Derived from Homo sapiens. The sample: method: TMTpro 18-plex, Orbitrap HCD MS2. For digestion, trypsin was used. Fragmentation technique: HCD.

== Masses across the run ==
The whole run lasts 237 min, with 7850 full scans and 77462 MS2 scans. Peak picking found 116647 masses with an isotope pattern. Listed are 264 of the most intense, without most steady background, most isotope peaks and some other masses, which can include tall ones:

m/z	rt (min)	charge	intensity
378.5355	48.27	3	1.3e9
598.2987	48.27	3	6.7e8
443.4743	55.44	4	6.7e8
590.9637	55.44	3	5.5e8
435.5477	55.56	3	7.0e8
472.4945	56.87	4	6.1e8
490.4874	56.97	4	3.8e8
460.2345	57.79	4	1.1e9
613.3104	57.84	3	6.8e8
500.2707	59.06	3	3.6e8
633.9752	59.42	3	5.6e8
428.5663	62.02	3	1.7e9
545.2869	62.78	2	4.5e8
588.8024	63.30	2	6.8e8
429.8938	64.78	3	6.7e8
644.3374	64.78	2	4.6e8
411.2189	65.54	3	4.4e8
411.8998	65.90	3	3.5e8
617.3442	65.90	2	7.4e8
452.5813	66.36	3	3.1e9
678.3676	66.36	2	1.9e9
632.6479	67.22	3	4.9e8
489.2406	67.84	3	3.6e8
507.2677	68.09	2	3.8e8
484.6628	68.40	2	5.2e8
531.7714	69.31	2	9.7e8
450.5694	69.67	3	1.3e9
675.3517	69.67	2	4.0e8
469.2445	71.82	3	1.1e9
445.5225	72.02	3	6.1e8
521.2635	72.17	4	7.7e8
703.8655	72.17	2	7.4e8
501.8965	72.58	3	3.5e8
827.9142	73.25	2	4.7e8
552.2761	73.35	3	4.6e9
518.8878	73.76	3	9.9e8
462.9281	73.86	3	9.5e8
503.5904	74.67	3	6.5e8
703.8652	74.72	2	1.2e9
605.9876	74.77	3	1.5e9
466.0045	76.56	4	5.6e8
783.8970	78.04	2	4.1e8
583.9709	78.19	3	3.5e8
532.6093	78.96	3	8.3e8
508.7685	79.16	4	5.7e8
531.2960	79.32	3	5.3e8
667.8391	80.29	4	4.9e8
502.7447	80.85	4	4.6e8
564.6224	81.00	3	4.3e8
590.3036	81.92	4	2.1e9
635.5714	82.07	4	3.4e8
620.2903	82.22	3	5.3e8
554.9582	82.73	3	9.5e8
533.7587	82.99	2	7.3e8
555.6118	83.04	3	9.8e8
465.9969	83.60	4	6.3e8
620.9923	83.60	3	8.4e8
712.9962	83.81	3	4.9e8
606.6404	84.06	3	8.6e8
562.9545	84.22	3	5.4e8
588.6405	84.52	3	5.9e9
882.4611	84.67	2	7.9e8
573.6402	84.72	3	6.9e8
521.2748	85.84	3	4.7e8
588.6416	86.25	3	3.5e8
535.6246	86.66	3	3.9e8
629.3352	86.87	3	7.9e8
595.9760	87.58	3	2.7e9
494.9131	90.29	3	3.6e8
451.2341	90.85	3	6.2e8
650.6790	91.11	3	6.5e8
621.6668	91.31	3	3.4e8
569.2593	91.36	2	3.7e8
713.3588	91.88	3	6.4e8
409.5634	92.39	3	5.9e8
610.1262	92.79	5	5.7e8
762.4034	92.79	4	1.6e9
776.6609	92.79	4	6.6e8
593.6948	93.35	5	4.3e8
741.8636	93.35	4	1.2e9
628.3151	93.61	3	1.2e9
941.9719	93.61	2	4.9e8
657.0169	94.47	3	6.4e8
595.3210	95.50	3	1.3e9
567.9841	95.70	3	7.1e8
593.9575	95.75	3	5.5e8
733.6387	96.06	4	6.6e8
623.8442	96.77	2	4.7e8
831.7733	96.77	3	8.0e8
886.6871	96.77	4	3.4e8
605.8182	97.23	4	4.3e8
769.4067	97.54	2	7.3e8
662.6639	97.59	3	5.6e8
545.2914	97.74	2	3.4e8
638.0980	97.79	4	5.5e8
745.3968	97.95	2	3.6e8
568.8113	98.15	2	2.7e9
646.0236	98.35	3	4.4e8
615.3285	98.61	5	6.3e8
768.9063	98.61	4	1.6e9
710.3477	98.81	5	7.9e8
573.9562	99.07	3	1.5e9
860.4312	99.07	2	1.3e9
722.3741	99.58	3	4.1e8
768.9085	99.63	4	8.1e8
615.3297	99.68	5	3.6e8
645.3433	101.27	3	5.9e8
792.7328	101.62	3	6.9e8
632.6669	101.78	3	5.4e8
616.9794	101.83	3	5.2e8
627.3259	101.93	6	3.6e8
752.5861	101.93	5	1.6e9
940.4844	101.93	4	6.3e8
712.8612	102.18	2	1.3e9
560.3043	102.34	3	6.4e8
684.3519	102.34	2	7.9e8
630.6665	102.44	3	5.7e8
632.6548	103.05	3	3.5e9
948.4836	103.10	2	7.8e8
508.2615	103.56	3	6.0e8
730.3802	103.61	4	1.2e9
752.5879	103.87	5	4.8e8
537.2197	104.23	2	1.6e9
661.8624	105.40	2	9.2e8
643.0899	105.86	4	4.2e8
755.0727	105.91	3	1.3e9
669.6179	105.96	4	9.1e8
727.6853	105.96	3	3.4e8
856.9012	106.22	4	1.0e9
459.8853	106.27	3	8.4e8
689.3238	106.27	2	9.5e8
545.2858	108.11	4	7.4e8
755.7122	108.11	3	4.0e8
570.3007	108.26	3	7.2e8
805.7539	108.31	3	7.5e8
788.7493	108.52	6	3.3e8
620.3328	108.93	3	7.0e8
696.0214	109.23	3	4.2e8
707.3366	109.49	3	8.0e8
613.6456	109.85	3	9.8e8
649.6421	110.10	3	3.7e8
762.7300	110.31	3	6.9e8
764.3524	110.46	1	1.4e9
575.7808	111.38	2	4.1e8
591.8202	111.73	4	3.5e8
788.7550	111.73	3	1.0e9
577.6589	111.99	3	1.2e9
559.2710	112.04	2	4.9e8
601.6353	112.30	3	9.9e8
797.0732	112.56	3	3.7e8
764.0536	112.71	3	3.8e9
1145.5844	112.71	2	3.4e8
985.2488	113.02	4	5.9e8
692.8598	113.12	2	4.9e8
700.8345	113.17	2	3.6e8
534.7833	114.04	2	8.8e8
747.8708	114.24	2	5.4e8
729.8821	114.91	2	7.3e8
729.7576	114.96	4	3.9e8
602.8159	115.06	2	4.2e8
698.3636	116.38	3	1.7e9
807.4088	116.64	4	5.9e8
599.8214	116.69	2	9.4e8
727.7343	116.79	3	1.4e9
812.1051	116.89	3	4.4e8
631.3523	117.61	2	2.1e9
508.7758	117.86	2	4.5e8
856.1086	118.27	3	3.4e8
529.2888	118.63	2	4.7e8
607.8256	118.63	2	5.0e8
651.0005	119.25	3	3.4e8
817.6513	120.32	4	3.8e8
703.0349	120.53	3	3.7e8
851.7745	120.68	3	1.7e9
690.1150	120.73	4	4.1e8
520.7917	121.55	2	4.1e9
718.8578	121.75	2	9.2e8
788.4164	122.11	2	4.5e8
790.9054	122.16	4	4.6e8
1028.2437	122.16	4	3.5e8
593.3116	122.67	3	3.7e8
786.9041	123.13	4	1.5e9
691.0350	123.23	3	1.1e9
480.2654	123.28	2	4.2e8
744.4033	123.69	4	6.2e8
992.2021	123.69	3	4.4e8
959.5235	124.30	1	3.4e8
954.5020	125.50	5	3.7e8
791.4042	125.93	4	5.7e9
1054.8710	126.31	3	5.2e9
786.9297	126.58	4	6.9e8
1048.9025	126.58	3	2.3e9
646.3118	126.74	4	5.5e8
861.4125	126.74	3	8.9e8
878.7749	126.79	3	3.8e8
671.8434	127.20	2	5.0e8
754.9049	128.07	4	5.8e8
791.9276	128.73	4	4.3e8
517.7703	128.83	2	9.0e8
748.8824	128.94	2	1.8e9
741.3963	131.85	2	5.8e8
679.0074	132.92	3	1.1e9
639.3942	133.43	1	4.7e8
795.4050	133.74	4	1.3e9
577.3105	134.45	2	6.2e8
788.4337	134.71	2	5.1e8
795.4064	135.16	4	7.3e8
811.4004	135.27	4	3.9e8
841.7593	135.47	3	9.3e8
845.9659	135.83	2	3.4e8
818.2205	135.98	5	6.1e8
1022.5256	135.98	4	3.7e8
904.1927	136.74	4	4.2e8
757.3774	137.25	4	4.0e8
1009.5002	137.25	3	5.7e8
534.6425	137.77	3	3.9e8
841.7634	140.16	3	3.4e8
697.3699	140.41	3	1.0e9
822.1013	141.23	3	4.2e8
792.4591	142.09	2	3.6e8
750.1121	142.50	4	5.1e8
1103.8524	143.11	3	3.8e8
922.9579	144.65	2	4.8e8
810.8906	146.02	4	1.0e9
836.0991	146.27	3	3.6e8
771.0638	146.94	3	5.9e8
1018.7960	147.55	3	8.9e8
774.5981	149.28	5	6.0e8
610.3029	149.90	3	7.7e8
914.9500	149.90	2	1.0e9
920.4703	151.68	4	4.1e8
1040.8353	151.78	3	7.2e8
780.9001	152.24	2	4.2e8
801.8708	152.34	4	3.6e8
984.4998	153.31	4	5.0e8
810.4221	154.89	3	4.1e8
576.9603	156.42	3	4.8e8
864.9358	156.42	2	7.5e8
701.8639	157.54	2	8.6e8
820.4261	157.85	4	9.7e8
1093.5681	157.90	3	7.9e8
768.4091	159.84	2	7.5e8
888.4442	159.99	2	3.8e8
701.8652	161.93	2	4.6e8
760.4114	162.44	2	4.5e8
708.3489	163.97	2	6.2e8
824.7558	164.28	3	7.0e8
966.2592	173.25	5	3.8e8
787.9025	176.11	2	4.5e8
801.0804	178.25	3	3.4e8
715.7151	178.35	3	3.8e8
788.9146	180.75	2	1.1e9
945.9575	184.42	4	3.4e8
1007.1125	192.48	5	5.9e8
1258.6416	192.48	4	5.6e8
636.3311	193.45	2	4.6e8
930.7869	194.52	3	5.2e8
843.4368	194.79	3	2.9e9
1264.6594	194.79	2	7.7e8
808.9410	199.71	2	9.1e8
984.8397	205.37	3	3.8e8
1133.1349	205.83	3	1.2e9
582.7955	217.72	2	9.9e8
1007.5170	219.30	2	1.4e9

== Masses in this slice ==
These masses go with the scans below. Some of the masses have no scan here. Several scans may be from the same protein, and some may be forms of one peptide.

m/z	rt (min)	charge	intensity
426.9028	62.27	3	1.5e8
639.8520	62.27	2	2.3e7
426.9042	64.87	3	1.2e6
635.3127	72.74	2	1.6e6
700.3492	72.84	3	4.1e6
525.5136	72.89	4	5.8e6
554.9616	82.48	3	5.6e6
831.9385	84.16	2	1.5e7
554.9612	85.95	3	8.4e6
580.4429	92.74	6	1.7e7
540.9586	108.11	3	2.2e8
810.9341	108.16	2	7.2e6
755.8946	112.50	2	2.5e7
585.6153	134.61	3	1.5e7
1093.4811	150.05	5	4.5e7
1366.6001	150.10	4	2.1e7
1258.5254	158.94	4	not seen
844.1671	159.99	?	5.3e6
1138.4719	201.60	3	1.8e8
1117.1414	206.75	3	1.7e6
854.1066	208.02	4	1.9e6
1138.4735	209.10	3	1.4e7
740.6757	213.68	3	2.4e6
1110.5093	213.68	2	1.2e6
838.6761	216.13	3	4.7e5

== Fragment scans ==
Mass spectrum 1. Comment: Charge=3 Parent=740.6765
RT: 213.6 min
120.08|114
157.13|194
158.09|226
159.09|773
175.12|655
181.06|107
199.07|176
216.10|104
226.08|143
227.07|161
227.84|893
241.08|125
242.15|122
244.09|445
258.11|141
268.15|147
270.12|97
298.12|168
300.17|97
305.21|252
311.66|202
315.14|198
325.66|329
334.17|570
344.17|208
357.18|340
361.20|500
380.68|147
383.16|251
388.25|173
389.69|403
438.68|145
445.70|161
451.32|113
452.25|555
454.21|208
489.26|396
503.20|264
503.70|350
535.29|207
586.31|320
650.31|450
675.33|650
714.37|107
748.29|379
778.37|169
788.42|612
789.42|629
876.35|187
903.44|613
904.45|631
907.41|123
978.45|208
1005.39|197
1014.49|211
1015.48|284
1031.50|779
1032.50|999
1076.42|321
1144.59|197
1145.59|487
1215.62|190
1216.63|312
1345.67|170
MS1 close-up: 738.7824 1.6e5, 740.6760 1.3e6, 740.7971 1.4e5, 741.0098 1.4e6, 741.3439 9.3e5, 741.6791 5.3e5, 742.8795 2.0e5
Hits: {"[+304.2071]-M[+15.9949]T[+79.9663]DQEAIQDLWQWR": "99%"}
From: Nucleophosmin (NPM1, P06748)
Explained peaks: 175.12 (y1), 361.20 (y2), 489.26 (y3), 675.33 (y4), 788.42 (y5), 903.44 (y6), 1031.50 (y7), 1144.59 (y8), 1215.62 (y9), 452.25 (b1), 748.29 (b3), 876.35 (b4), 1005.39 (b5), 1076.42 (b6), 158.09 (y1-NH3), 344.17 (y2-NH3), 535.29 (b2-H3PO4), 650.31 (b3-H3PO4), 778.37 (b4-H3PO4), 907.41 (b5-H3PO4), 978.45 (b6-H3PO4), 216.10 (int DQ-CO), 242.15 (int IQ), 244.09 (int DQ), 258.11 (int QE), 300.17 (int LW), 315.14 (int WQ), 357.18 (int IQD), 159.09 (immonium W), 305.21 (tag ion), 904.45 (y6 isotope), 1032.50 (y7 isotope)

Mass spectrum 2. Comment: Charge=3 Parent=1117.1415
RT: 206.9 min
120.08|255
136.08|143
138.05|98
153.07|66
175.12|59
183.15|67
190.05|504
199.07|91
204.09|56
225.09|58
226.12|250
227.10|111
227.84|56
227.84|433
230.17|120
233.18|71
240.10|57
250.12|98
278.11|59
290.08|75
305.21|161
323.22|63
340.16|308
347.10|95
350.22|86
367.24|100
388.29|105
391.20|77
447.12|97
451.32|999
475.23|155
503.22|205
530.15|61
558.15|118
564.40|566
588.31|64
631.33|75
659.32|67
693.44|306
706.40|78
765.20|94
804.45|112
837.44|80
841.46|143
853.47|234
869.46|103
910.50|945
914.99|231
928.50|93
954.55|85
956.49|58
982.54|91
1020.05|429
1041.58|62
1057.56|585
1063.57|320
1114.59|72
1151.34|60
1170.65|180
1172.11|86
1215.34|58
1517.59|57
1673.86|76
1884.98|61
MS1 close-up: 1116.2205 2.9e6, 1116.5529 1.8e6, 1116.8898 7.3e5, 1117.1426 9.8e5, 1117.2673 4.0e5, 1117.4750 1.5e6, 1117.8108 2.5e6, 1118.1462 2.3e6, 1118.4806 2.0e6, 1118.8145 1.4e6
Hits: {"[+42.0106]-M[+15.9949]EDS[+79.9663]MDMDMSPLRPQNYLFGC[+57.0215]ELK[+304.2071]": "75%"}
From: Nucleophosmin (NPM1, P06748), if the peptide is right
Explained peaks: 451.32 (y1), 564.40 (y2), 693.44 (y3), 853.47 (y4), 910.50 (y5), 1057.56 (y6), 1170.65 (y7), 914.99 (y12^2+), 1020.05 (y14^2+), 1063.57 (y15^2+), 190.05 (b1), 226.12 (int PQ), 250.12 (int NY-CO), 278.11 (int NY), 290.08 (int C[+57.0215]E), 340.16 (int PQN), 347.10 (int GC[+57.0215]E), 367.24 (int PLR), 391.20 (int NYL), 503.22 (int PQNY), 706.40 (int PLRPQN), 120.08 (immonium F), 136.08 (immonium Y), 305.21 (tag ion)

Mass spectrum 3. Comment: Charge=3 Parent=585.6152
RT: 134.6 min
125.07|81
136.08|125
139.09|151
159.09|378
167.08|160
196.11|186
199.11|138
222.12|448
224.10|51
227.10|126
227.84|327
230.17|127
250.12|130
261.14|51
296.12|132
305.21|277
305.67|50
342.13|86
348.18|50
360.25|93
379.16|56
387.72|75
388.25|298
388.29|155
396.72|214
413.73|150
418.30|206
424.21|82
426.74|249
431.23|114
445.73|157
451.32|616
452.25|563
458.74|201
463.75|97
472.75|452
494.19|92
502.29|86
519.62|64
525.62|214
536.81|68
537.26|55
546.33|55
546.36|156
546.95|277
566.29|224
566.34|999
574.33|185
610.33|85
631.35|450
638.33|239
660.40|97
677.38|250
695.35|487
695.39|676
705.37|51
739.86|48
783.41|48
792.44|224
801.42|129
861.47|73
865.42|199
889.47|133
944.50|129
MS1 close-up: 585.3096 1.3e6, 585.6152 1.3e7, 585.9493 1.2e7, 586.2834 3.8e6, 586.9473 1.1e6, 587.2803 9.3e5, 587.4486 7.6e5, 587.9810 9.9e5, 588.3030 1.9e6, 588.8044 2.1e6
Hits: {"[+304.2071]-M[+15.9949]WGTS[+79.9663]PEDK[+304.2071]": "98%"}
From: mRNA (2'-O-methyladenosine-N(6)-)-methyltransferase (PCIF1, Q9H4Z3)
Explained peaks: 451.32 (y1), 566.34 (y2), 695.39 (y3), 792.44 (y4), 396.72 (y4^2+), 452.25 (b1), 638.33 (b2), 695.35 (b3), 677.38 (y3-H2O), 387.72 (y4-H2O^2+), 861.47 (y5-H3PO4), 431.23 (y5-H3PO4^2+), 574.33 (b2-CH4SO), 631.35 (b3-CH4SO), 865.42 (b5-H3PO4), 610.33 (a2), 199.11 (int PE-CO), 227.10 (int PE), 342.13 (int PED), 159.09 (immonium W), 305.21 (tag ion)

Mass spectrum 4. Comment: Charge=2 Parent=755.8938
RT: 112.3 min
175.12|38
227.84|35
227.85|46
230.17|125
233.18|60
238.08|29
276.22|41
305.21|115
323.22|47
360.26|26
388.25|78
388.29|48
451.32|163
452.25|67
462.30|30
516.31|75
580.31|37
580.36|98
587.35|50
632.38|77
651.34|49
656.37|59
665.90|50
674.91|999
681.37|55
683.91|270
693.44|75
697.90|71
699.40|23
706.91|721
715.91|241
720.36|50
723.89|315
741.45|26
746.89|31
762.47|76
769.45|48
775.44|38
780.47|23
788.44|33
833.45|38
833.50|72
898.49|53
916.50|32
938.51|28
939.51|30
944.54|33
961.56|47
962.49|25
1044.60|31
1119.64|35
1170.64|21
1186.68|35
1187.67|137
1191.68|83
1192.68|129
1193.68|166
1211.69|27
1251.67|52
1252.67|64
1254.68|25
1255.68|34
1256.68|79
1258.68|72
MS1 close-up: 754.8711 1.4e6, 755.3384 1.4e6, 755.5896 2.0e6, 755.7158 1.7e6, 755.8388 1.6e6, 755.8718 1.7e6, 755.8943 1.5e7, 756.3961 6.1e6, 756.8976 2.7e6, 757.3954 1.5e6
Hits: {"[+304.2071]-M[+15.9949]QAS[+79.9663]IEK[+304.2071]": "99%"}
From: Nucleophosmin (NPM1, P06748)
Explained peaks: 451.32 (y1), 580.36 (y2), 693.44 (y3), 452.25 (b1), 580.31 (b2), 651.34 (b3), 762.47 (y4-H3PO4), 833.50 (y5-H3PO4), 961.56 (y6-H3PO4), 516.31 (b2-CH4SO), 587.35 (b3-CH4SO), 720.36 (b4-H3PO4), 833.45 (b5-H3PO4), 962.49 (b6-H3PO4), 706.91 (prec-H3PO4^2+), 723.89 (prec-CH4SO^2+), 746.89 (prec-H2O^2+), 305.21 (tag ion)

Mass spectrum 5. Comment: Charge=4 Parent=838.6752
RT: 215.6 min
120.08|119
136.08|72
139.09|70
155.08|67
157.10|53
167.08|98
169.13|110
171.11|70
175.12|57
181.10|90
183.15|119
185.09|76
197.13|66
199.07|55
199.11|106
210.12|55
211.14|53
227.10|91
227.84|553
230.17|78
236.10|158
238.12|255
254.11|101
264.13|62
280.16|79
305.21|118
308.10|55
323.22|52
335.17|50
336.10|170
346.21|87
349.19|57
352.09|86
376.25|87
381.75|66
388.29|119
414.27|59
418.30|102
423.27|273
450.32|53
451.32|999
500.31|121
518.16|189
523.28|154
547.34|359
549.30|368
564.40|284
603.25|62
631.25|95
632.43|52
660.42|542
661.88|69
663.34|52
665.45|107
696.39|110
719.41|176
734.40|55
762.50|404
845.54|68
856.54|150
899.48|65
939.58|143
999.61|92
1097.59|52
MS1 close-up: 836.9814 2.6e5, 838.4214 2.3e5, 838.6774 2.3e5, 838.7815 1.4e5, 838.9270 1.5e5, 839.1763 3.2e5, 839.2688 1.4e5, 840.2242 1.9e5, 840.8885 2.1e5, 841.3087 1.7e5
Hits: {"[+304.2071]-IEIPVT[+79.9663]PTGQSVPSS[+79.9663]PSIPGT[+79.9663]PTLK[+304.2071]": "45%", "[+304.2071]-IEIPVT[+79.9663]PTGQSVPS[+79.9663]SPSIPGT[+79.9663]PTLK[+304.2071]": "10%", "[+304.2071]-IEIPVT[+79.9663]PTGQS[+79.9663]VPSSPSIPGT[+79.9663]PTLK[+304.2071]": "10%", "[+304.2071]-IEIPVT[+79.9663]PTGQSVPSSPS[+79.9663]IPGT[+79.9663]PTLK[+304.2071]": "10%"}
From: mRNA (2'-O-methyladenosine-N(6)-)-methyltransferase (PCIF1, Q9H4Z3), if the peptide is right
Explained peaks (first sequence): 451.32 (y1), 564.40 (y2), 665.45 (y3), 762.50 (y4), 381.75 (y4^2+), 1097.59 (y7), 549.30 (y7^2+), 418.30 (b1), 547.34 (b2), 660.42 (b3), 856.54 (b5), 845.54 (y5-H3PO4), 423.27 (y5-H3PO4^2+), 999.61 (y7-H3PO4), 500.31 (y7-H3PO4^2+), 939.58 (b6-H3PO4), 632.43 (a3), 155.08 (int PG), 157.10 (int PS-CO), 167.08 (int PS-H2O), 169.13 (int PV-CO), 171.11 (int PT-CO), 181.10 (int PT-H2O), 183.15 (int IP-CO), 185.09 (int PS), 197.13 (int PV), 199.11 (int PT), 211.14 (int IP), 336.10 (int PGT[+79.9663]), 352.09 (int PSS[+79.9663]), 305.21 (tag ion)

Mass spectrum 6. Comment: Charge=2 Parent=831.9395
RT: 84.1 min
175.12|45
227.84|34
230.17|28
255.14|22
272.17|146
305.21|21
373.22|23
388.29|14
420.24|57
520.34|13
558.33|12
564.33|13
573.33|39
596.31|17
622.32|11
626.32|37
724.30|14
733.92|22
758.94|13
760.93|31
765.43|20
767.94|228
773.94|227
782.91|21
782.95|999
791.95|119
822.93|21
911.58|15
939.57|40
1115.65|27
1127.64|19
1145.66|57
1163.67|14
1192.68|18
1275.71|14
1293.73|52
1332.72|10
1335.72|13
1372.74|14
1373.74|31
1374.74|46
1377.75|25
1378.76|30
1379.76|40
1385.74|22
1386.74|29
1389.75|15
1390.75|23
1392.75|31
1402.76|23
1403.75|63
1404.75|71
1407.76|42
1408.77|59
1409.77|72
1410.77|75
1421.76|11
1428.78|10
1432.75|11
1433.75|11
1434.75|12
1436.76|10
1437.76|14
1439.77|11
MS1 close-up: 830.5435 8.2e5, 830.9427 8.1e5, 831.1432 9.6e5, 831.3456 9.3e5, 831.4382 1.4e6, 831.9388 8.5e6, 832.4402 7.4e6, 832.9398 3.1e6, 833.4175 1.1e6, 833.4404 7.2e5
Hits: {"[+304.2071]-DSK[+304.2071]PSS[+79.9663]TPR": "55%", "[+304.2071]-DSK[+304.2071]PS[+79.9663]STPR": "40%"}
From: Nucleophosmin (NPM1, P06748)
Explained peaks (first sequence): 175.12 (y1), 272.17 (y2), 373.22 (y3), 724.30 (y6), 622.32 (y8^2+), 420.24 (b1), 939.57 (b3), 255.14 (y2-NH3), 626.32 (y6-H3PO4), 1145.66 (y8-H3PO4), 573.33 (y8-H3PO4^2+), 1192.68 (b6-H3PO4), 1293.73 (b7-H3PO4), 911.58 (a3), 782.95 (prec-H3PO4^2+), 822.93 (prec-H2O^2+), 520.34 (int SK[+304.2071]), 305.21 (tag ion)

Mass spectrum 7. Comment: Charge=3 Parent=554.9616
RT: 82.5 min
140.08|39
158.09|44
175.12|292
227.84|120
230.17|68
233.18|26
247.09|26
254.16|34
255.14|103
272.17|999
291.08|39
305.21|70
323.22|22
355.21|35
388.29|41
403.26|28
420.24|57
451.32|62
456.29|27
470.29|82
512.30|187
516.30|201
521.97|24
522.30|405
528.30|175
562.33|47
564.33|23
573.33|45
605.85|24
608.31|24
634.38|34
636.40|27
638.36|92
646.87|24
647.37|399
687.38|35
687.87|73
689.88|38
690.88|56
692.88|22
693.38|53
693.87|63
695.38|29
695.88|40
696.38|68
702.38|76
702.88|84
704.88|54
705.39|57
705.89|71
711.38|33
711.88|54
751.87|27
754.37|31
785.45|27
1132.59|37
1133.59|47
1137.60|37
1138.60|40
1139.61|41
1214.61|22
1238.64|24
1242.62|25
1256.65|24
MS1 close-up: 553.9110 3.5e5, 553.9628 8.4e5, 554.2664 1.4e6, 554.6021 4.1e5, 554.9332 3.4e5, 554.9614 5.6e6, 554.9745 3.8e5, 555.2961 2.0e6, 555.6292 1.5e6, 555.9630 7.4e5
Hits: {"[+304.2071]-DSK[+304.2071]PSST[+79.9663]PR": "99%"}
From: Nucleophosmin (NPM1, P06748)
Explained peaks: 175.12 (y1), 272.17 (y2), 420.24 (b1), 470.29 (b3^2+), 562.33 (b5^2+), 605.85 (b6^2+), 158.09 (y1-NH3), 254.16 (y2-H2O), 255.14 (y2-NH3), 355.21 (y3-H3PO4), 573.33 (y8-H3PO4^2+), 647.37 (b7-H3PO4^2+), 522.30 (prec-H3PO4^3+), 305.21 (tag ion)

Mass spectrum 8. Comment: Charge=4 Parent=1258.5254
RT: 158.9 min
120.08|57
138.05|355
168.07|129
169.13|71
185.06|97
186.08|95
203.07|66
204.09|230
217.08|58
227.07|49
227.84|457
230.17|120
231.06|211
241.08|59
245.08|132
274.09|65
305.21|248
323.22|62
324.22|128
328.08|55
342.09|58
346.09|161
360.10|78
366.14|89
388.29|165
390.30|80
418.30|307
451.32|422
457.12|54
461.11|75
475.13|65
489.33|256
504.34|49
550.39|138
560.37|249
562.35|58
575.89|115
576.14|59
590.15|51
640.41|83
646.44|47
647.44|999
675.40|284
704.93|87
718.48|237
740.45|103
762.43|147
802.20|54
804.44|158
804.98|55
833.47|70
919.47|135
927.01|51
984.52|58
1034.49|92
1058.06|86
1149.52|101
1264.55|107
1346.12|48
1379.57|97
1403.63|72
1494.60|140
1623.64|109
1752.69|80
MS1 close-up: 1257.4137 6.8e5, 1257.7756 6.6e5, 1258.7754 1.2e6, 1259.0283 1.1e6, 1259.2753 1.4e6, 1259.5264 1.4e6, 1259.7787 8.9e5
Hits: {"[+304.2071]-LAADEDDDDDDEEDDDEDDDDDDFDDEEAEEK[+304.2071]APVK[+304.2071]": "99%"}
From: Nucleophosmin (NPM1, P06748)
Explained peaks: 451.32 (y1), 550.39 (y2), 647.44 (y3), 324.22 (y3^2+), 718.48 (y4), 575.89 (y5^2+), 640.41 (y6^2+), 704.93 (y7^2+), 740.45 (y8^2+), 804.98 (y9^2+), 927.01 (y11^2+), 984.52 (y12^2+), 1058.06 (y13^2+), 418.30 (b1), 489.33 (b2), 560.37 (b3), 675.40 (b4), 804.44 (b5), 919.47 (b6), 1034.49 (b7), 1149.52 (b8), 1264.55 (b9), 1379.57 (b10), 1494.60 (b11), 1623.64 (b12), 1752.69 (b13), 390.30 (a1), 203.07 (int DD-CO), 217.08 (int DE-CO), 227.07 (int DE-H2O), 231.06 (int DD), 245.08 (int DE), 342.09 (int DED-H2O), 346.09 (int DDD), 360.10 (int DED), 461.11 (int DDDD), 475.13 (int DEDD), 504.34 (int K[+304.2071]A), 562.35 (int EK[+304.2071]), 762.43 (int AEEK[+304.2071]), 120.08 (immonium F), 305.21 (tag ion)

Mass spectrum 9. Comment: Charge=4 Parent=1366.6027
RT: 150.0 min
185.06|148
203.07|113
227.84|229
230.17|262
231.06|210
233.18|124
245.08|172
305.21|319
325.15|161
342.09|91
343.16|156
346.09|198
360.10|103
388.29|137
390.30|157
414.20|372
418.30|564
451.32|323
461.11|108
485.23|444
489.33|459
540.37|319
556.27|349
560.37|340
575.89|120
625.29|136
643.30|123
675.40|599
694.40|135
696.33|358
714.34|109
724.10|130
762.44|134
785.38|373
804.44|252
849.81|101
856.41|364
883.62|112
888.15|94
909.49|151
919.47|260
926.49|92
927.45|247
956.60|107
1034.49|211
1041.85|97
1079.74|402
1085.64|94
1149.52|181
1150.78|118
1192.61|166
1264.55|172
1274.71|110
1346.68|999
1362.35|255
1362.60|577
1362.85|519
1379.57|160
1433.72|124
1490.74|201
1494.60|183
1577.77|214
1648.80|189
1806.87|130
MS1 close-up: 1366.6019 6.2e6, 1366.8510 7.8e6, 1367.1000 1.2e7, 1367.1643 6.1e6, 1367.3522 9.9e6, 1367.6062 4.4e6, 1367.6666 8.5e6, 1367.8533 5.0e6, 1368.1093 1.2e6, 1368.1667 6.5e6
Compared with scan 8, this peptide measures about 432.31 Da heavier. Shared peaks include that scan's b5, b6, b7, b8, b9, b10, b11 and y1. Moved by the same mass, divided by the ion's charge: that scan's y3 to 1079.74 (y4 here), y3^2+ to 540.37 (y4^2+ here), y4 to 1150.78 (y5 here), y8^2+ to 956.60 (y9^2+ here).
Hits: {"[+304.2071]-LAADEDDDDDDEEDDDEDDDDDDFDDEEAEEK[+304.2071]APVK[+304.2071]K[+304.2071]": "99%"}
From: Nucleophosmin (NPM1, P06748)
Explained peaks: 451.32 (y1), 883.62 (y2), 1079.74 (y4), 540.37 (y4^2+), 1150.78 (y5), 575.89 (y5^2+), 956.60 (y9^2+), 1085.64 (y11^2+), 724.10 (y11^3+), 762.44 (y12^3+), 849.81 (y14^3+), 888.15 (y15^3+), 926.49 (y16^3+), 418.30 (b1), 489.33 (b2), 560.37 (b3), 675.40 (b4), 804.44 (b5), 919.47 (b6), 1034.49 (b7), 1149.52 (b8), 1264.55 (b9), 1379.57 (b10), 1494.60 (b11), 390.30 (a1), 1362.35 (prec-NH3^4+), 342.09 (int DED-H2O), 346.09 (int DDD), 360.10 (int DED), 461.11 (int DDDD), 305.21 (tag ion), 1362.60 (prec-NH3^4+ isotope), 1362.85 (prec-NH3^4+ 2nd isotope)

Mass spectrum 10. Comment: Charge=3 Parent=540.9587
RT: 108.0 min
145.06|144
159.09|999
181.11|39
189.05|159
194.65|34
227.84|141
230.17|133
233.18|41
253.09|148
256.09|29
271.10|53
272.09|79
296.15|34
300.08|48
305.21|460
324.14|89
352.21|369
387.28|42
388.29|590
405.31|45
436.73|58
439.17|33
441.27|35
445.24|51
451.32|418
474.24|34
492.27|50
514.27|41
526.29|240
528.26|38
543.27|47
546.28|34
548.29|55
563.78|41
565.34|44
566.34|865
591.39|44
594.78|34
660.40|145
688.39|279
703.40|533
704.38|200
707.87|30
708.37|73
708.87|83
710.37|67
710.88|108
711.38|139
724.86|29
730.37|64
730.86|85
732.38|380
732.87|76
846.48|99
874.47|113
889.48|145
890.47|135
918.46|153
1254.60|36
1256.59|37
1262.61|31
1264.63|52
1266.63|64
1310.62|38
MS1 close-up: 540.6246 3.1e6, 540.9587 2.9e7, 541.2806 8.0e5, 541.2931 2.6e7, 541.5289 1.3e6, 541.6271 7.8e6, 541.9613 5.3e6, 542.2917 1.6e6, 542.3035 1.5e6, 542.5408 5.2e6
Hits: {"[+304.2071]-NANQADHDK[+304.2071]": "85%"}
From: Thrombospondin-1 (THBS1, P07996)
Explained peaks: 451.32 (y1), 566.34 (y2), 703.40 (y3), 352.21 (y3^2+), 889.48 (y5), 445.24 (y5^2+), 732.38 (b4), 918.46 (b6), 528.26 (b7^2+), 436.73 (y5-NH3^2+), 890.47 (a6), 305.21 (tag ion)

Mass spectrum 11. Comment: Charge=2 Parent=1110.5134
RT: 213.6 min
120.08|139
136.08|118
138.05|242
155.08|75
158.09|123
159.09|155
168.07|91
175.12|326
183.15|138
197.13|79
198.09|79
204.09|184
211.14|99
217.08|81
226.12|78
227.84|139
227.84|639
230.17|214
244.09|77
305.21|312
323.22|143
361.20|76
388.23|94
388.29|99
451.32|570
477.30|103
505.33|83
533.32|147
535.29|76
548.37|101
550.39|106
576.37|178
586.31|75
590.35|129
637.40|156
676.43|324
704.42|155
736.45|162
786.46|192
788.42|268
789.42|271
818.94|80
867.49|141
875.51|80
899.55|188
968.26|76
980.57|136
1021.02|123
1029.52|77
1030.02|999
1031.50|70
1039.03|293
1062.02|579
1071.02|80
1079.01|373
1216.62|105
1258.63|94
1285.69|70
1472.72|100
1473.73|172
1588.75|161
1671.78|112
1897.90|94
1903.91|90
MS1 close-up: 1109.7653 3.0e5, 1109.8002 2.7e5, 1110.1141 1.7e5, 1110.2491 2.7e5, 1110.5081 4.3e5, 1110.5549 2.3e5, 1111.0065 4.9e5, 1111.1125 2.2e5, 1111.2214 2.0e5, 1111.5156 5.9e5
Same neutral mass as scan 1, at another charge and at about the same time. Recurring here: that scan's y1, y2, y5 and y7.
Hits: {"[+304.2071]-M[+15.9949]T[+79.9663]DQEAIQDLWQWR": "90%"}
From: Nucleophosmin (NPM1, P06748)
Explained peaks: 175.12 (y1), 361.20 (y2), 788.42 (y5), 1031.50 (y7), 1472.72 (y11), 158.09 (y1-NH3), 535.29 (b2-H3PO4), 159.09 (immonium W), 305.21 (tag ion), 789.42 (y5 isotope), 1473.73 (y11 isotope)

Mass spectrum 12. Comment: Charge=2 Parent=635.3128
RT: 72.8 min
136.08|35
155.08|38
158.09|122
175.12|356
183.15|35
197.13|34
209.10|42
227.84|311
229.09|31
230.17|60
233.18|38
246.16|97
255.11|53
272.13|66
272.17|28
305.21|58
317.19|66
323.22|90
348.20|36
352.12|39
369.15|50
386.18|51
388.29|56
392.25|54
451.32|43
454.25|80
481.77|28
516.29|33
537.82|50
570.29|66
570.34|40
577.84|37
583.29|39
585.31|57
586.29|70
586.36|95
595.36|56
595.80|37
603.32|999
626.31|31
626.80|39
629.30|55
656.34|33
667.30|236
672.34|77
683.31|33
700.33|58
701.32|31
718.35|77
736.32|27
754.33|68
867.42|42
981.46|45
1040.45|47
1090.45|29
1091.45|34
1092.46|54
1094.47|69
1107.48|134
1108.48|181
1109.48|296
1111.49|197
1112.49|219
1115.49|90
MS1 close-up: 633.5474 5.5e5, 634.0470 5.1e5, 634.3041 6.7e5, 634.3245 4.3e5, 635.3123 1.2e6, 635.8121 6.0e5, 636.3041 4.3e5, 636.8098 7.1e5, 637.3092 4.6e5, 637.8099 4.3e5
Hits: {"[+304.2071]-SC[+57.0215]DSLNNR": "99%"}
From: Thrombospondin-1 (THBS1, P07996)
Explained peaks: 175.12 (y1), 516.29 (y4), 603.32 (y5), 718.35 (y6), 392.25 (b1), 667.30 (b3), 754.33 (b4), 867.42 (b5), 981.46 (b6), 158.09 (y1-NH3), 272.13 (y2-NH3), 386.18 (y3-NH3), 585.31 (y5-H2O), 586.29 (y5-NH3), 700.33 (y6-H2O), 701.32 (y6-NH3), 736.32 (b4-H2O), 626.31 (prec-H2O^2+), 626.80 (prec-NH3^2+), 229.09 (int NN), 305.21 (tag ion)

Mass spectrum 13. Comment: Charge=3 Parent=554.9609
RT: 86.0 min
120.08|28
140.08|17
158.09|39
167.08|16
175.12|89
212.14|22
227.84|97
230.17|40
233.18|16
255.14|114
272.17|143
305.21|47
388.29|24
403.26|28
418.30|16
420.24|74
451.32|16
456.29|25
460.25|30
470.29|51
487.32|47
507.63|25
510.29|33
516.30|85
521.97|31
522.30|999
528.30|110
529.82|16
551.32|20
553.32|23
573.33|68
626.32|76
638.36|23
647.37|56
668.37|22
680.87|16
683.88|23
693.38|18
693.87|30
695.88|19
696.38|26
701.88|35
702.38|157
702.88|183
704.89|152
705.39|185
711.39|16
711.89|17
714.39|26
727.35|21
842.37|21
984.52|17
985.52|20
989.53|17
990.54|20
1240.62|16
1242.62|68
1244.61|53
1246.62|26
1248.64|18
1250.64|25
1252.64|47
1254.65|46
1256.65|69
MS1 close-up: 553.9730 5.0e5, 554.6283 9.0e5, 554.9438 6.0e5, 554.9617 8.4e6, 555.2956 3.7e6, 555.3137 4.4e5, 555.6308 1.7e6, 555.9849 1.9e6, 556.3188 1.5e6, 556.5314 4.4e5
Same precursor as scan 7, but 3 min later. A modification may sit on another residue here, which would move the fragments between the two sites. Shared peaks include scan 7's b1, b3^2+, y1 and y2.
Hits: {"[+304.2071]-DSK[+304.2071]PS[+79.9663]STPR": "98%"}
From: Nucleophosmin (NPM1, P06748)
Explained peaks: 175.12 (y1), 272.17 (y2), 460.25 (y4), 420.24 (b1), 470.29 (b3^2+), 158.09 (y1-NH3), 255.14 (y2-NH3), 626.32 (y6-H3PO4), 529.82 (y7-H3PO4^2+), 573.33 (y8-H3PO4^2+), 553.32 (b5-H3PO4^2+), 647.37 (b7-H3PO4^2+), 522.30 (prec-H3PO4^3+), 305.21 (tag ion)

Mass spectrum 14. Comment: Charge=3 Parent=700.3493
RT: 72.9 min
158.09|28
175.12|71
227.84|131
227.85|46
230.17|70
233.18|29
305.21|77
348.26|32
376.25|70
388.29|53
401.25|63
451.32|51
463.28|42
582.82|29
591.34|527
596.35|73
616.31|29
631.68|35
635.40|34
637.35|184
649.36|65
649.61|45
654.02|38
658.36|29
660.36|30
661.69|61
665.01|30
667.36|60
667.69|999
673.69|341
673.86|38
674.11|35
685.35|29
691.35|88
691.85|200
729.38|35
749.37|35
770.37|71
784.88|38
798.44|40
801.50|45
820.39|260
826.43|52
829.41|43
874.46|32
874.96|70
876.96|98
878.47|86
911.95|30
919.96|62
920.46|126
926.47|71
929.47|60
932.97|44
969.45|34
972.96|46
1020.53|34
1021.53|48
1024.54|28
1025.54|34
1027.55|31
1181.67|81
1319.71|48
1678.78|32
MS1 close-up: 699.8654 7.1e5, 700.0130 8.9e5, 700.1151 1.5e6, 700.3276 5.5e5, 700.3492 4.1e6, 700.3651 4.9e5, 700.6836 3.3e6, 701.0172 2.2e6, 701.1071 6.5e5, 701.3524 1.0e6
Hits: {"[+304.2071]-ASQC[+57.0215]S[+79.9663]PGPEGHRK[+304.2071]": "95%"}
From: BRD4-interacting chromatin-remodeling complex-associated protein-like (BICRAL, Q6AI39)
Explained peaks: 451.32 (y1), 801.50 (y4), 401.25 (y4^2+), 1181.67 (y8), 376.25 (b1), 463.28 (b2), 591.34 (b3), 582.82 (y8-NH3^2+), 820.39 (b5-H3PO4), 348.26 (a1), 667.69 (prec-H3PO4^3+), 305.21 (tag ion)

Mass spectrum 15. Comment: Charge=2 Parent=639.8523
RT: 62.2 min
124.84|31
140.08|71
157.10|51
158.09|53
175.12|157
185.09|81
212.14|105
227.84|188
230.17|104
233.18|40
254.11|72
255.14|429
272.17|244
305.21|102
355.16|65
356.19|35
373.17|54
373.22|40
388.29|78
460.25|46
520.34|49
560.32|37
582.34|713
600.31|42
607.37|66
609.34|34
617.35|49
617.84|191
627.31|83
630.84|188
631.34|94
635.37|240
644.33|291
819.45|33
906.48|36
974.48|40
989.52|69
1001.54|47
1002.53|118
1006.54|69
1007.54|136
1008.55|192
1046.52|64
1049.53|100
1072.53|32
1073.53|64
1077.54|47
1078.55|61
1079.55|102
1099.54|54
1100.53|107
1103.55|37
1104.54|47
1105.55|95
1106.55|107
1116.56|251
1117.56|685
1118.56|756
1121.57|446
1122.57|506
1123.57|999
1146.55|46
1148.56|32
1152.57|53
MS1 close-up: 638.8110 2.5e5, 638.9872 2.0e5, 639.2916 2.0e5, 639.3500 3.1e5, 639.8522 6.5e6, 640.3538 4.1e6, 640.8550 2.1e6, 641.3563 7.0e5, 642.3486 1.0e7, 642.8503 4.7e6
Relative to scan 13, this peptide measures about 384.17 Da lighter. Shared peaks include scan 13's y1, y2 and y4.
Hits: {"DSK[+304.2071]PSSTPR": "99%"}
From: Nucleophosmin (NPM1, P06748)
Explained peaks: 175.12 (y1), 272.17 (y2), 373.22 (y3), 460.25 (y4), 644.33 (y6), 582.34 (y8^2+), 635.37 (b3), 819.45 (b5), 906.48 (b6), 1007.54 (b7), 158.09 (y1-NH3), 255.14 (y2-NH3), 356.19 (y3-NH3), 627.31 (y6-NH3), 617.35 (b3-H2O), 989.52 (b7-H2O), 607.37 (a3), 630.84 (prec-H2O^2+), 631.34 (prec-NH3^2+), 373.17 (int PSST), 305.21 (tag ion)

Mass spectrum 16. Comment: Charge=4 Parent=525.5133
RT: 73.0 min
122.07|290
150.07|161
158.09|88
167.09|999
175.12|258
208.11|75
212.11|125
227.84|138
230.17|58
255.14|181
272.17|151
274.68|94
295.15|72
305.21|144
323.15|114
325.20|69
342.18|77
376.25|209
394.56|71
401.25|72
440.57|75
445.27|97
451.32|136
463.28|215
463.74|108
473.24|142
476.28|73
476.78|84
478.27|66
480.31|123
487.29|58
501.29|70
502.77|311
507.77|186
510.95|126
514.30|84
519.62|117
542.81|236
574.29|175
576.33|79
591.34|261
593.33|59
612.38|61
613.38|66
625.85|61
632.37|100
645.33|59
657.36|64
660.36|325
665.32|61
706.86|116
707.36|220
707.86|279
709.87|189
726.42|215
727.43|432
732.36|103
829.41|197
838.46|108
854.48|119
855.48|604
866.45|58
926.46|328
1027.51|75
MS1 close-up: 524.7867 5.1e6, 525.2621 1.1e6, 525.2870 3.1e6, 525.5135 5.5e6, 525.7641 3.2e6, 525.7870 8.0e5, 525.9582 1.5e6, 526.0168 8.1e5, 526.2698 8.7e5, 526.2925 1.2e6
Same neutral mass as scan 14, in a different charge state and at about the same time. Shared peaks include scan 14's b1, b2, b3, y1 and y4^2+.
Hits: {"[+304.2071]-ASQC[+57.0215]S[+79.9663]PGPEGHRK[+304.2071]": "90%"}
From: BRD4-interacting chromatin-remodeling complex-associated protein-like (BICRAL, Q6AI39)
Explained peaks: 451.32 (y1), 401.25 (y4^2+), 514.30 (y6^2+), 542.81 (y7^2+), 394.56 (y8^3+), 376.25 (b1), 463.28 (b2), 591.34 (b3), 625.85 (y9-H3PO4^2+), 445.27 (b2-H2O), 305.21 (tag ion)

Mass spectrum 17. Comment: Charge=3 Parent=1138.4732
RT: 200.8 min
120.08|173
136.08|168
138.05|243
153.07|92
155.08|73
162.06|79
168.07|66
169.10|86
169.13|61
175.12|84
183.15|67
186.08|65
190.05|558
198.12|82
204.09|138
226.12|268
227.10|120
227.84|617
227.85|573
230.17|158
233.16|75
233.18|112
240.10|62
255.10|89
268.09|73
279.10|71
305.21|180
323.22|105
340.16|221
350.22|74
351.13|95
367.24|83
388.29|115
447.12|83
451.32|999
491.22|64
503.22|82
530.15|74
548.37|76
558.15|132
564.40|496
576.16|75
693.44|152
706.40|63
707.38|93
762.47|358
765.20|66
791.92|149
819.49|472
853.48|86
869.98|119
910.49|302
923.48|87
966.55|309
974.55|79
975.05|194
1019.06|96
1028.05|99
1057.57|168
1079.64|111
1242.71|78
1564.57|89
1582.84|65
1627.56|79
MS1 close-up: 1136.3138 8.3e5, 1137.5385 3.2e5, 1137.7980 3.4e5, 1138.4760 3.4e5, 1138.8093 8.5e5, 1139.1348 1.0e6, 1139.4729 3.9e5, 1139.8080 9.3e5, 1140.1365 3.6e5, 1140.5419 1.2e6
Hits: {"[+42.0106]-MEDS[+79.9663]MDMDMS[+79.9663]PLRPQNYLFGC[+57.0215]ELK[+304.2071]": "70%", "[+42.0106]-MEDSMDMDMS[+79.9663]PLRPQNY[+79.9663]LFGC[+57.0215]ELK[+304.2071]": "15%"}
From: Nucleophosmin (NPM1, P06748)
Explained peaks (first sequence): 451.32 (y1), 564.40 (y2), 693.44 (y3), 853.48 (y4), 910.49 (y5), 1057.57 (y6), 340.16 (int PQN), 367.24 (int PLR), 503.22 (int PQNY), 706.40 (int PLRPQN), 120.08 (immonium F), 136.08 (immonium Y), 305.21 (tag ion)

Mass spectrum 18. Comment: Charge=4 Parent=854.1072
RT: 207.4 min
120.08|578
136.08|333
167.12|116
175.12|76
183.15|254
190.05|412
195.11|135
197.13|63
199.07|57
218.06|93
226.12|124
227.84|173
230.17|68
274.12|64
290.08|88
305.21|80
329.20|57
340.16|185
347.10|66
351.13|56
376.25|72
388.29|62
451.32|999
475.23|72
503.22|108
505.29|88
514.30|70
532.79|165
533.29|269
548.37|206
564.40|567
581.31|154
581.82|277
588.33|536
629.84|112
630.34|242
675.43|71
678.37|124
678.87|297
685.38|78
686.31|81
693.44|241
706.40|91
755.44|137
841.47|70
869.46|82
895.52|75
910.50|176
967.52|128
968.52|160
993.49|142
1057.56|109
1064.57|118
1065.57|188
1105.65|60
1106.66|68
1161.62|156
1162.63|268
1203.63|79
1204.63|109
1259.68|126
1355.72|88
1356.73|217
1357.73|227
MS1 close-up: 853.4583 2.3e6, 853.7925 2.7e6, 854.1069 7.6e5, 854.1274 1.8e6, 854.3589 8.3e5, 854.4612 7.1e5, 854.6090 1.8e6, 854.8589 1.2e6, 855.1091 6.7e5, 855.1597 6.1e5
Hits: {"[+42.0106]-MEDS[+79.9663]MDMDMS[+79.9663]PLRPQNYLFGC[+57.0215]ELK[+304.2071]": "50%", "[+42.0106]-MEDSMDMDMS[+79.9663]PLRPQNY[+79.9663]LFGC[+57.0215]ELK[+304.2071]": "10%"}
From: Nucleophosmin (NPM1, P06748), if the peptide is right
Explained peaks (first sequence): 451.32 (y1), 564.40 (y2), 693.44 (y3), 910.50 (y5), 1057.56 (y6), 675.43 (y3-H2O), 340.16 (int PQN), 347.10 (int GC[+57.0215]E), 503.22 (int PQNY), 706.40 (int PLRPQN), 120.08 (immonium F), 136.08 (immonium Y), 305.21 (tag ion)

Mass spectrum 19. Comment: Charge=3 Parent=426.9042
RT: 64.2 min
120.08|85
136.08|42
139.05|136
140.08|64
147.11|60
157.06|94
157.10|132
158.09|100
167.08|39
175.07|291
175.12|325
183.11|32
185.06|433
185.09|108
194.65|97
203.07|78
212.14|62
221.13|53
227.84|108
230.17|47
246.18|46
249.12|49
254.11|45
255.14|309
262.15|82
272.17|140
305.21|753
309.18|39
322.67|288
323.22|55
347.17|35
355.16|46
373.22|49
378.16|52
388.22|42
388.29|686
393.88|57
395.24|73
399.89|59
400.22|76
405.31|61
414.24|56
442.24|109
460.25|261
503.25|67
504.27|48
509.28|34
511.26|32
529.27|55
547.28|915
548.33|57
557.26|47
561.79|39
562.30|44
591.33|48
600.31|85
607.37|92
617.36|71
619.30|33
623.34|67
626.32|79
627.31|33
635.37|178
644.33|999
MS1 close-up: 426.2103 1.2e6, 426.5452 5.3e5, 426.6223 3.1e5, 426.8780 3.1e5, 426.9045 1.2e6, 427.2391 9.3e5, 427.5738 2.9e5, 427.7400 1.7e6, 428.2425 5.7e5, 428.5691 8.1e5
The same neutral mass as scan 15, at another charge, but 2 min later. Shared peaks include scan 15's b3, y1, y2, y3, y4 and y6.
Hits: {"DSK[+304.2071]PSSTPR": "99%"}
From: Nucleophosmin (NPM1, P06748)
Explained peaks: 175.12 (y1), 272.17 (y2), 373.22 (y3), 460.25 (y4), 547.28 (y5), 644.33 (y6), 322.67 (y6^2+), 203.07 (b2), 635.37 (b3), 504.27 (b7^2+), 158.09 (y1-NH3), 255.14 (y2-NH3), 442.24 (y4-H2O), 529.27 (y5-H2O), 626.32 (y6-H2O), 627.31 (y6-NH3), 185.06 (b2-H2O), 617.36 (b3-H2O), 309.18 (b3-H2O^2+), 175.07 (a2), 607.37 (a3), 157.10 (int PS-CO), 167.08 (int PS-H2O), 185.09 (int PS), 305.21 (tag ion)

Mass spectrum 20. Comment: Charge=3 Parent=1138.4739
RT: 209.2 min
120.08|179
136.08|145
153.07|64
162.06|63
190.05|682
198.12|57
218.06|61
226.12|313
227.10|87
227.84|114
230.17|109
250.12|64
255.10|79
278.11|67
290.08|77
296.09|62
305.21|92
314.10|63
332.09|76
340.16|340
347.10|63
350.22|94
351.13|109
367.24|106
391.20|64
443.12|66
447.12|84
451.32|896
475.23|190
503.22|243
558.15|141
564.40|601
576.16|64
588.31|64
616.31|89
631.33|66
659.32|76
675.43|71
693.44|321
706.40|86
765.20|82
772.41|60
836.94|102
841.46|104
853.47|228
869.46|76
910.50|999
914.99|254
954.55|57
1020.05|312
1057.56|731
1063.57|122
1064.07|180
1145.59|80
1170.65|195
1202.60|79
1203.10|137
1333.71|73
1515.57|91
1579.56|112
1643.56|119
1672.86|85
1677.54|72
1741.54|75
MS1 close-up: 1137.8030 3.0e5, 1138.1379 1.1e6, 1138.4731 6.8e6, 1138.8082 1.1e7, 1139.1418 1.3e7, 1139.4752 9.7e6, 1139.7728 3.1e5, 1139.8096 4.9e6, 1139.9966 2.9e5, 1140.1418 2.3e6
Hits: {"[+42.0106]-MEDS[+79.9663]MDMDMS[+79.9663]PLRPQNYLFGC[+57.0215]ELK[+304.2071]": "90%"}
From: Nucleophosmin (NPM1, P06748)
Explained peaks: 451.32 (y1), 564.40 (y2), 693.44 (y3), 853.47 (y4), 910.50 (y5), 1057.56 (y6), 1170.65 (y7), 1333.71 (y8), 1672.86 (y11), 836.94 (y11^2+), 914.99 (y12^2+), 1020.05 (y14^2+), 1741.54 (b13), 675.43 (y3-H2O), 1643.56 (b13-H3PO4), 198.12 (int PQ-CO), 218.06 (int GC[+57.0215]), 226.12 (int PQ), 250.12 (int NY-CO), 278.11 (int NY), 290.08 (int C[+57.0215]E), 340.16 (int PQN), 347.10 (int GC[+57.0215]E), 367.24 (int PLR), 391.20 (int NYL), 503.22 (int PQNY), 616.31 (int PQNYL), 706.40 (int PLRPQN), 120.08 (immonium F), 136.08 (immonium Y), 305.21 (tag ion)

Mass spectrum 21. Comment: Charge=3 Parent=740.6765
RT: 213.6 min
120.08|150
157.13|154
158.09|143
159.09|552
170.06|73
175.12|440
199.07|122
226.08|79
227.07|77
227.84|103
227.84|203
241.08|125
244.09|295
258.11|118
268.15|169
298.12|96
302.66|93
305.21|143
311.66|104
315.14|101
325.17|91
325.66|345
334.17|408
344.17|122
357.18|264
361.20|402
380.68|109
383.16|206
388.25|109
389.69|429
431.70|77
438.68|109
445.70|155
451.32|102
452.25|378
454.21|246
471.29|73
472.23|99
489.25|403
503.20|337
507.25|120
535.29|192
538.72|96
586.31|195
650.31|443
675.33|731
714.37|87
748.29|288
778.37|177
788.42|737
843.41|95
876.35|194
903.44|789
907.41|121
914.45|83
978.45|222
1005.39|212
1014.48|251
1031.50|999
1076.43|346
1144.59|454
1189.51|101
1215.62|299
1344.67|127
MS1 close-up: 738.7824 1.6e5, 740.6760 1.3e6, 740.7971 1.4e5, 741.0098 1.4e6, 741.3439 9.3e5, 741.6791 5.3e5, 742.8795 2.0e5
Same precursor as scan 1 and at about the same time. Recurring here: that scan's y2, y3, y4, y5, y6, y7, y8 and y9.
Hits: {"[+304.2071]-M[+15.9949]T[+79.9663]DQEAIQDLWQWR": "99%"}
From: Nucleophosmin (NPM1, P06748)
Explained peaks: 175.12 (y1), 361.20 (y2), 489.25 (y3), 675.33 (y4), 788.42 (y5), 903.44 (y6), 1031.50 (y7), 1144.59 (y8), 1215.62 (y9), 1344.67 (y10), 452.25 (b1), 748.29 (b3), 876.35 (b4), 1005.39 (b5), 1076.43 (b6), 1189.51 (b7), 158.09 (y1-NH3), 344.17 (y2-NH3), 472.23 (y3-NH3), 1014.48 (y7-NH3), 507.25 (y7-H2O^2+), 535.29 (b2-H3PO4), 650.31 (b3-H3PO4), 778.37 (b4-H3PO4), 907.41 (b5-H3PO4), 978.45 (b6-H3PO4), 244.09 (int DQ), 258.11 (int QE), 315.14 (int WQ), 357.18 (int IQD), 159.09 (immonium W), 305.21 (tag ion)

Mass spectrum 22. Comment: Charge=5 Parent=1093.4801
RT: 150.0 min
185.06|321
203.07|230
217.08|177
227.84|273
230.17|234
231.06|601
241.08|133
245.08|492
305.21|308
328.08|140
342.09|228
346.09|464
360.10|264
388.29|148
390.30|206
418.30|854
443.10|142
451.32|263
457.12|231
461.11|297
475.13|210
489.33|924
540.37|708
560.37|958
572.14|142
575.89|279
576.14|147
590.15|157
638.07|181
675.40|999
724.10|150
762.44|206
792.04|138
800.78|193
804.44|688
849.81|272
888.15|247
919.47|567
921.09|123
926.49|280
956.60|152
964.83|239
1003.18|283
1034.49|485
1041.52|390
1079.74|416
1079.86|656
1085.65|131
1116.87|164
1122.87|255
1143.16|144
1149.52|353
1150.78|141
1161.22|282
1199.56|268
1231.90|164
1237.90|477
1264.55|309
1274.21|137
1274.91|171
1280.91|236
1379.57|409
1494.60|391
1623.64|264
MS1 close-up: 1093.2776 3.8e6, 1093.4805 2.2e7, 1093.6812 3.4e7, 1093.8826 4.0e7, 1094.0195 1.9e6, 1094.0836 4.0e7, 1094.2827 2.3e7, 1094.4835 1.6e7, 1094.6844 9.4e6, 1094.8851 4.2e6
Same neutral mass as scan 9, at another charge and at about the same time. The peaks in common include scan 9's y5^2+, y9^2+, y11^2+, y11^3+, y12^3+, y14^3+, y15^3+ and y16^3+.
Hits: {"[+304.2071]-LAADEDDDDDDEEDDDEDDDDDDFDDEEAEEK[+304.2071]APVK[+304.2071]K[+304.2071]": "99%"}
From: Nucleophosmin (NPM1, P06748)
Explained peaks: 451.32 (y1), 1079.74 (y4), 540.37 (y4^2+), 1150.78 (y5), 575.89 (y5^2+), 792.04 (y6^2+), 921.09 (y8^2+), 956.60 (y9^2+), 638.07 (y9^3+), 1085.65 (y11^2+), 724.10 (y11^3+), 1143.16 (y12^2+), 762.44 (y12^3+), 800.78 (y13^3+), 1274.21 (y14^2+), 849.81 (y14^3+), 888.15 (y15^3+), 926.49 (y16^3+), 964.83 (y17^3+), 1003.18 (y18^3+), 1041.52 (y19^3+), 1079.86 (y20^3+), 1122.87 (y21^3+), 1161.22 (y22^3+), 1199.56 (y23^3+), 1237.90 (y24^3+), 1280.91 (y25^3+), 418.30 (b1), 489.33 (b2), 560.37 (b3), 675.40 (b4), 804.44 (b5), 919.47 (b6), 1034.49 (b7), 1149.52 (b8), 1264.55 (b9), 1379.57 (b10), 1494.60 (b11), 1623.64 (b12), 390.30 (a1), 203.07 (int DD-CO), 217.08 (int DE-CO), 231.06 (int DD), 245.08 (int DE), 342.09 (int DED-H2O), 346.09 (int DDD), 360.10 (int DED), 461.11 (int DDDD), 475.13 (int DEDD), 305.21 (tag ion)

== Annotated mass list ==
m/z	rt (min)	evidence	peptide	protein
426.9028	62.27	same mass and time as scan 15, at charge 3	DSK[+304.2071]PSSTPR	NPM1
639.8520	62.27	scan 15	DSK[+304.2071]PSSTPR	NPM1
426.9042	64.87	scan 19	DSK[+304.2071]PSSTPR	NPM1
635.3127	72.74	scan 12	[+304.2071]-SC[+57.0215]DSLNNR	THBS1
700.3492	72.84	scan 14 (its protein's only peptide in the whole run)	[+304.2071]-ASQC[+57.0215]S[+79.9663]PGPEGHRK[+304.2071]	BICRAL (rests on one peptide)
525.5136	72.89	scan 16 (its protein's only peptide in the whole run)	[+304.2071]-ASQC[+57.0215]S[+79.9663]PGPEGHRK[+304.2071]	BICRAL (rests on one peptide)
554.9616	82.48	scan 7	[+304.2071]-DSK[+304.2071]PSST[+79.9663]PR	NPM1
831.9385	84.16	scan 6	[+304.2071]-DSK[+304.2071]PSS[+79.9663]TPR (site uncertain)	NPM1
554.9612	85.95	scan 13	[+304.2071]-DSK[+304.2071]PS[+79.9663]STPR	NPM1
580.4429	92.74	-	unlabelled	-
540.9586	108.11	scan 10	[+304.2071]-NANQADHDK[+304.2071]	THBS1
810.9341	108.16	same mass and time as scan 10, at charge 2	[+304.2071]-NANQADHDK[+304.2071]	THBS1
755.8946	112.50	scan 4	[+304.2071]-M[+15.9949]QAS[+79.9663]IEK[+304.2071]	NPM1
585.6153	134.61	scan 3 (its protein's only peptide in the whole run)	[+304.2071]-M[+15.9949]WGTS[+79.9663]PEDK[+304.2071]	PCIF1 (rests on one peptide)
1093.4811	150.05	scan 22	[+304.2071]-LAADEDDDDDDEEDDDEDDDDDDFDDEEAEEK[+304.2071]APVK[+304.2071]K[+304.2071]	NPM1
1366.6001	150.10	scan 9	[+304.2071]-LAADEDDDDDDEEDDDEDDDDDDFDDEEAEEK[+304.2071]APVK[+304.2071]K[+304.2071]	NPM1
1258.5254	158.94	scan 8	[+304.2071]-LAADEDDDDDDEEDDDEDDDDDDFDDEEAEEK[+304.2071]APVK[+304.2071]	NPM1
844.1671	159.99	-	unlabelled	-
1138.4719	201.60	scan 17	[+42.0106]-MEDS[+79.9663]MDMDMS[+79.9663]PLRPQNYLFGC[+57.0215]ELK[+304.2071] (site uncertain)	NPM1
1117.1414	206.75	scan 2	[+42.0106]-M[+15.9949]EDS[+79.9663]MDMDMSPLRPQNYLFGC[+57.0215]ELK[+304.2071] (uncertain)	NPM1, if the peptide is right
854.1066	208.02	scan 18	[+42.0106]-MEDS[+79.9663]MDMDMS[+79.9663]PLRPQNYLFGC[+57.0215]ELK[+304.2071] (only a guess)	NPM1, if the peptide is right
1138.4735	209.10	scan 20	[+42.0106]-MEDS[+79.9663]MDMDMS[+79.9663]PLRPQNYLFGC[+57.0215]ELK[+304.2071]	NPM1
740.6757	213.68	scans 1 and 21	[+304.2071]-M[+15.9949]T[+79.9663]DQEAIQDLWQWR	NPM1
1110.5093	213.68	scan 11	[+304.2071]-M[+15.9949]T[+79.9663]DQEAIQDLWQWR	NPM1
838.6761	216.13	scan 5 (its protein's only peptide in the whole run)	[+304.2071]-IEIPVT[+79.9663]PTGQSVPSS[+79.9663]PSIPGT[+79.9663]PTLK[+304.2071] (only a guess)	PCIF1, if the peptide is right (rests on one peptide)

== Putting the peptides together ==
- Scans 1, 4, 6, 7, 8, 9, 11, 13, 15, 17, 19, 20, 21 and 22: 6 peptides of Nucleophosmin (NPM1, P06748). These scans cover residues 1-24, 158-194, 213-221, 251-257 and 278-291 of its 294 residues. Scans 2 and 18 may belong here too.
- Scans 10 and 12: 2 peptides of Thrombospondin-1 (THBS1, P07996). These scans cover residues 405-412 and 879-887 of its 1170 residues.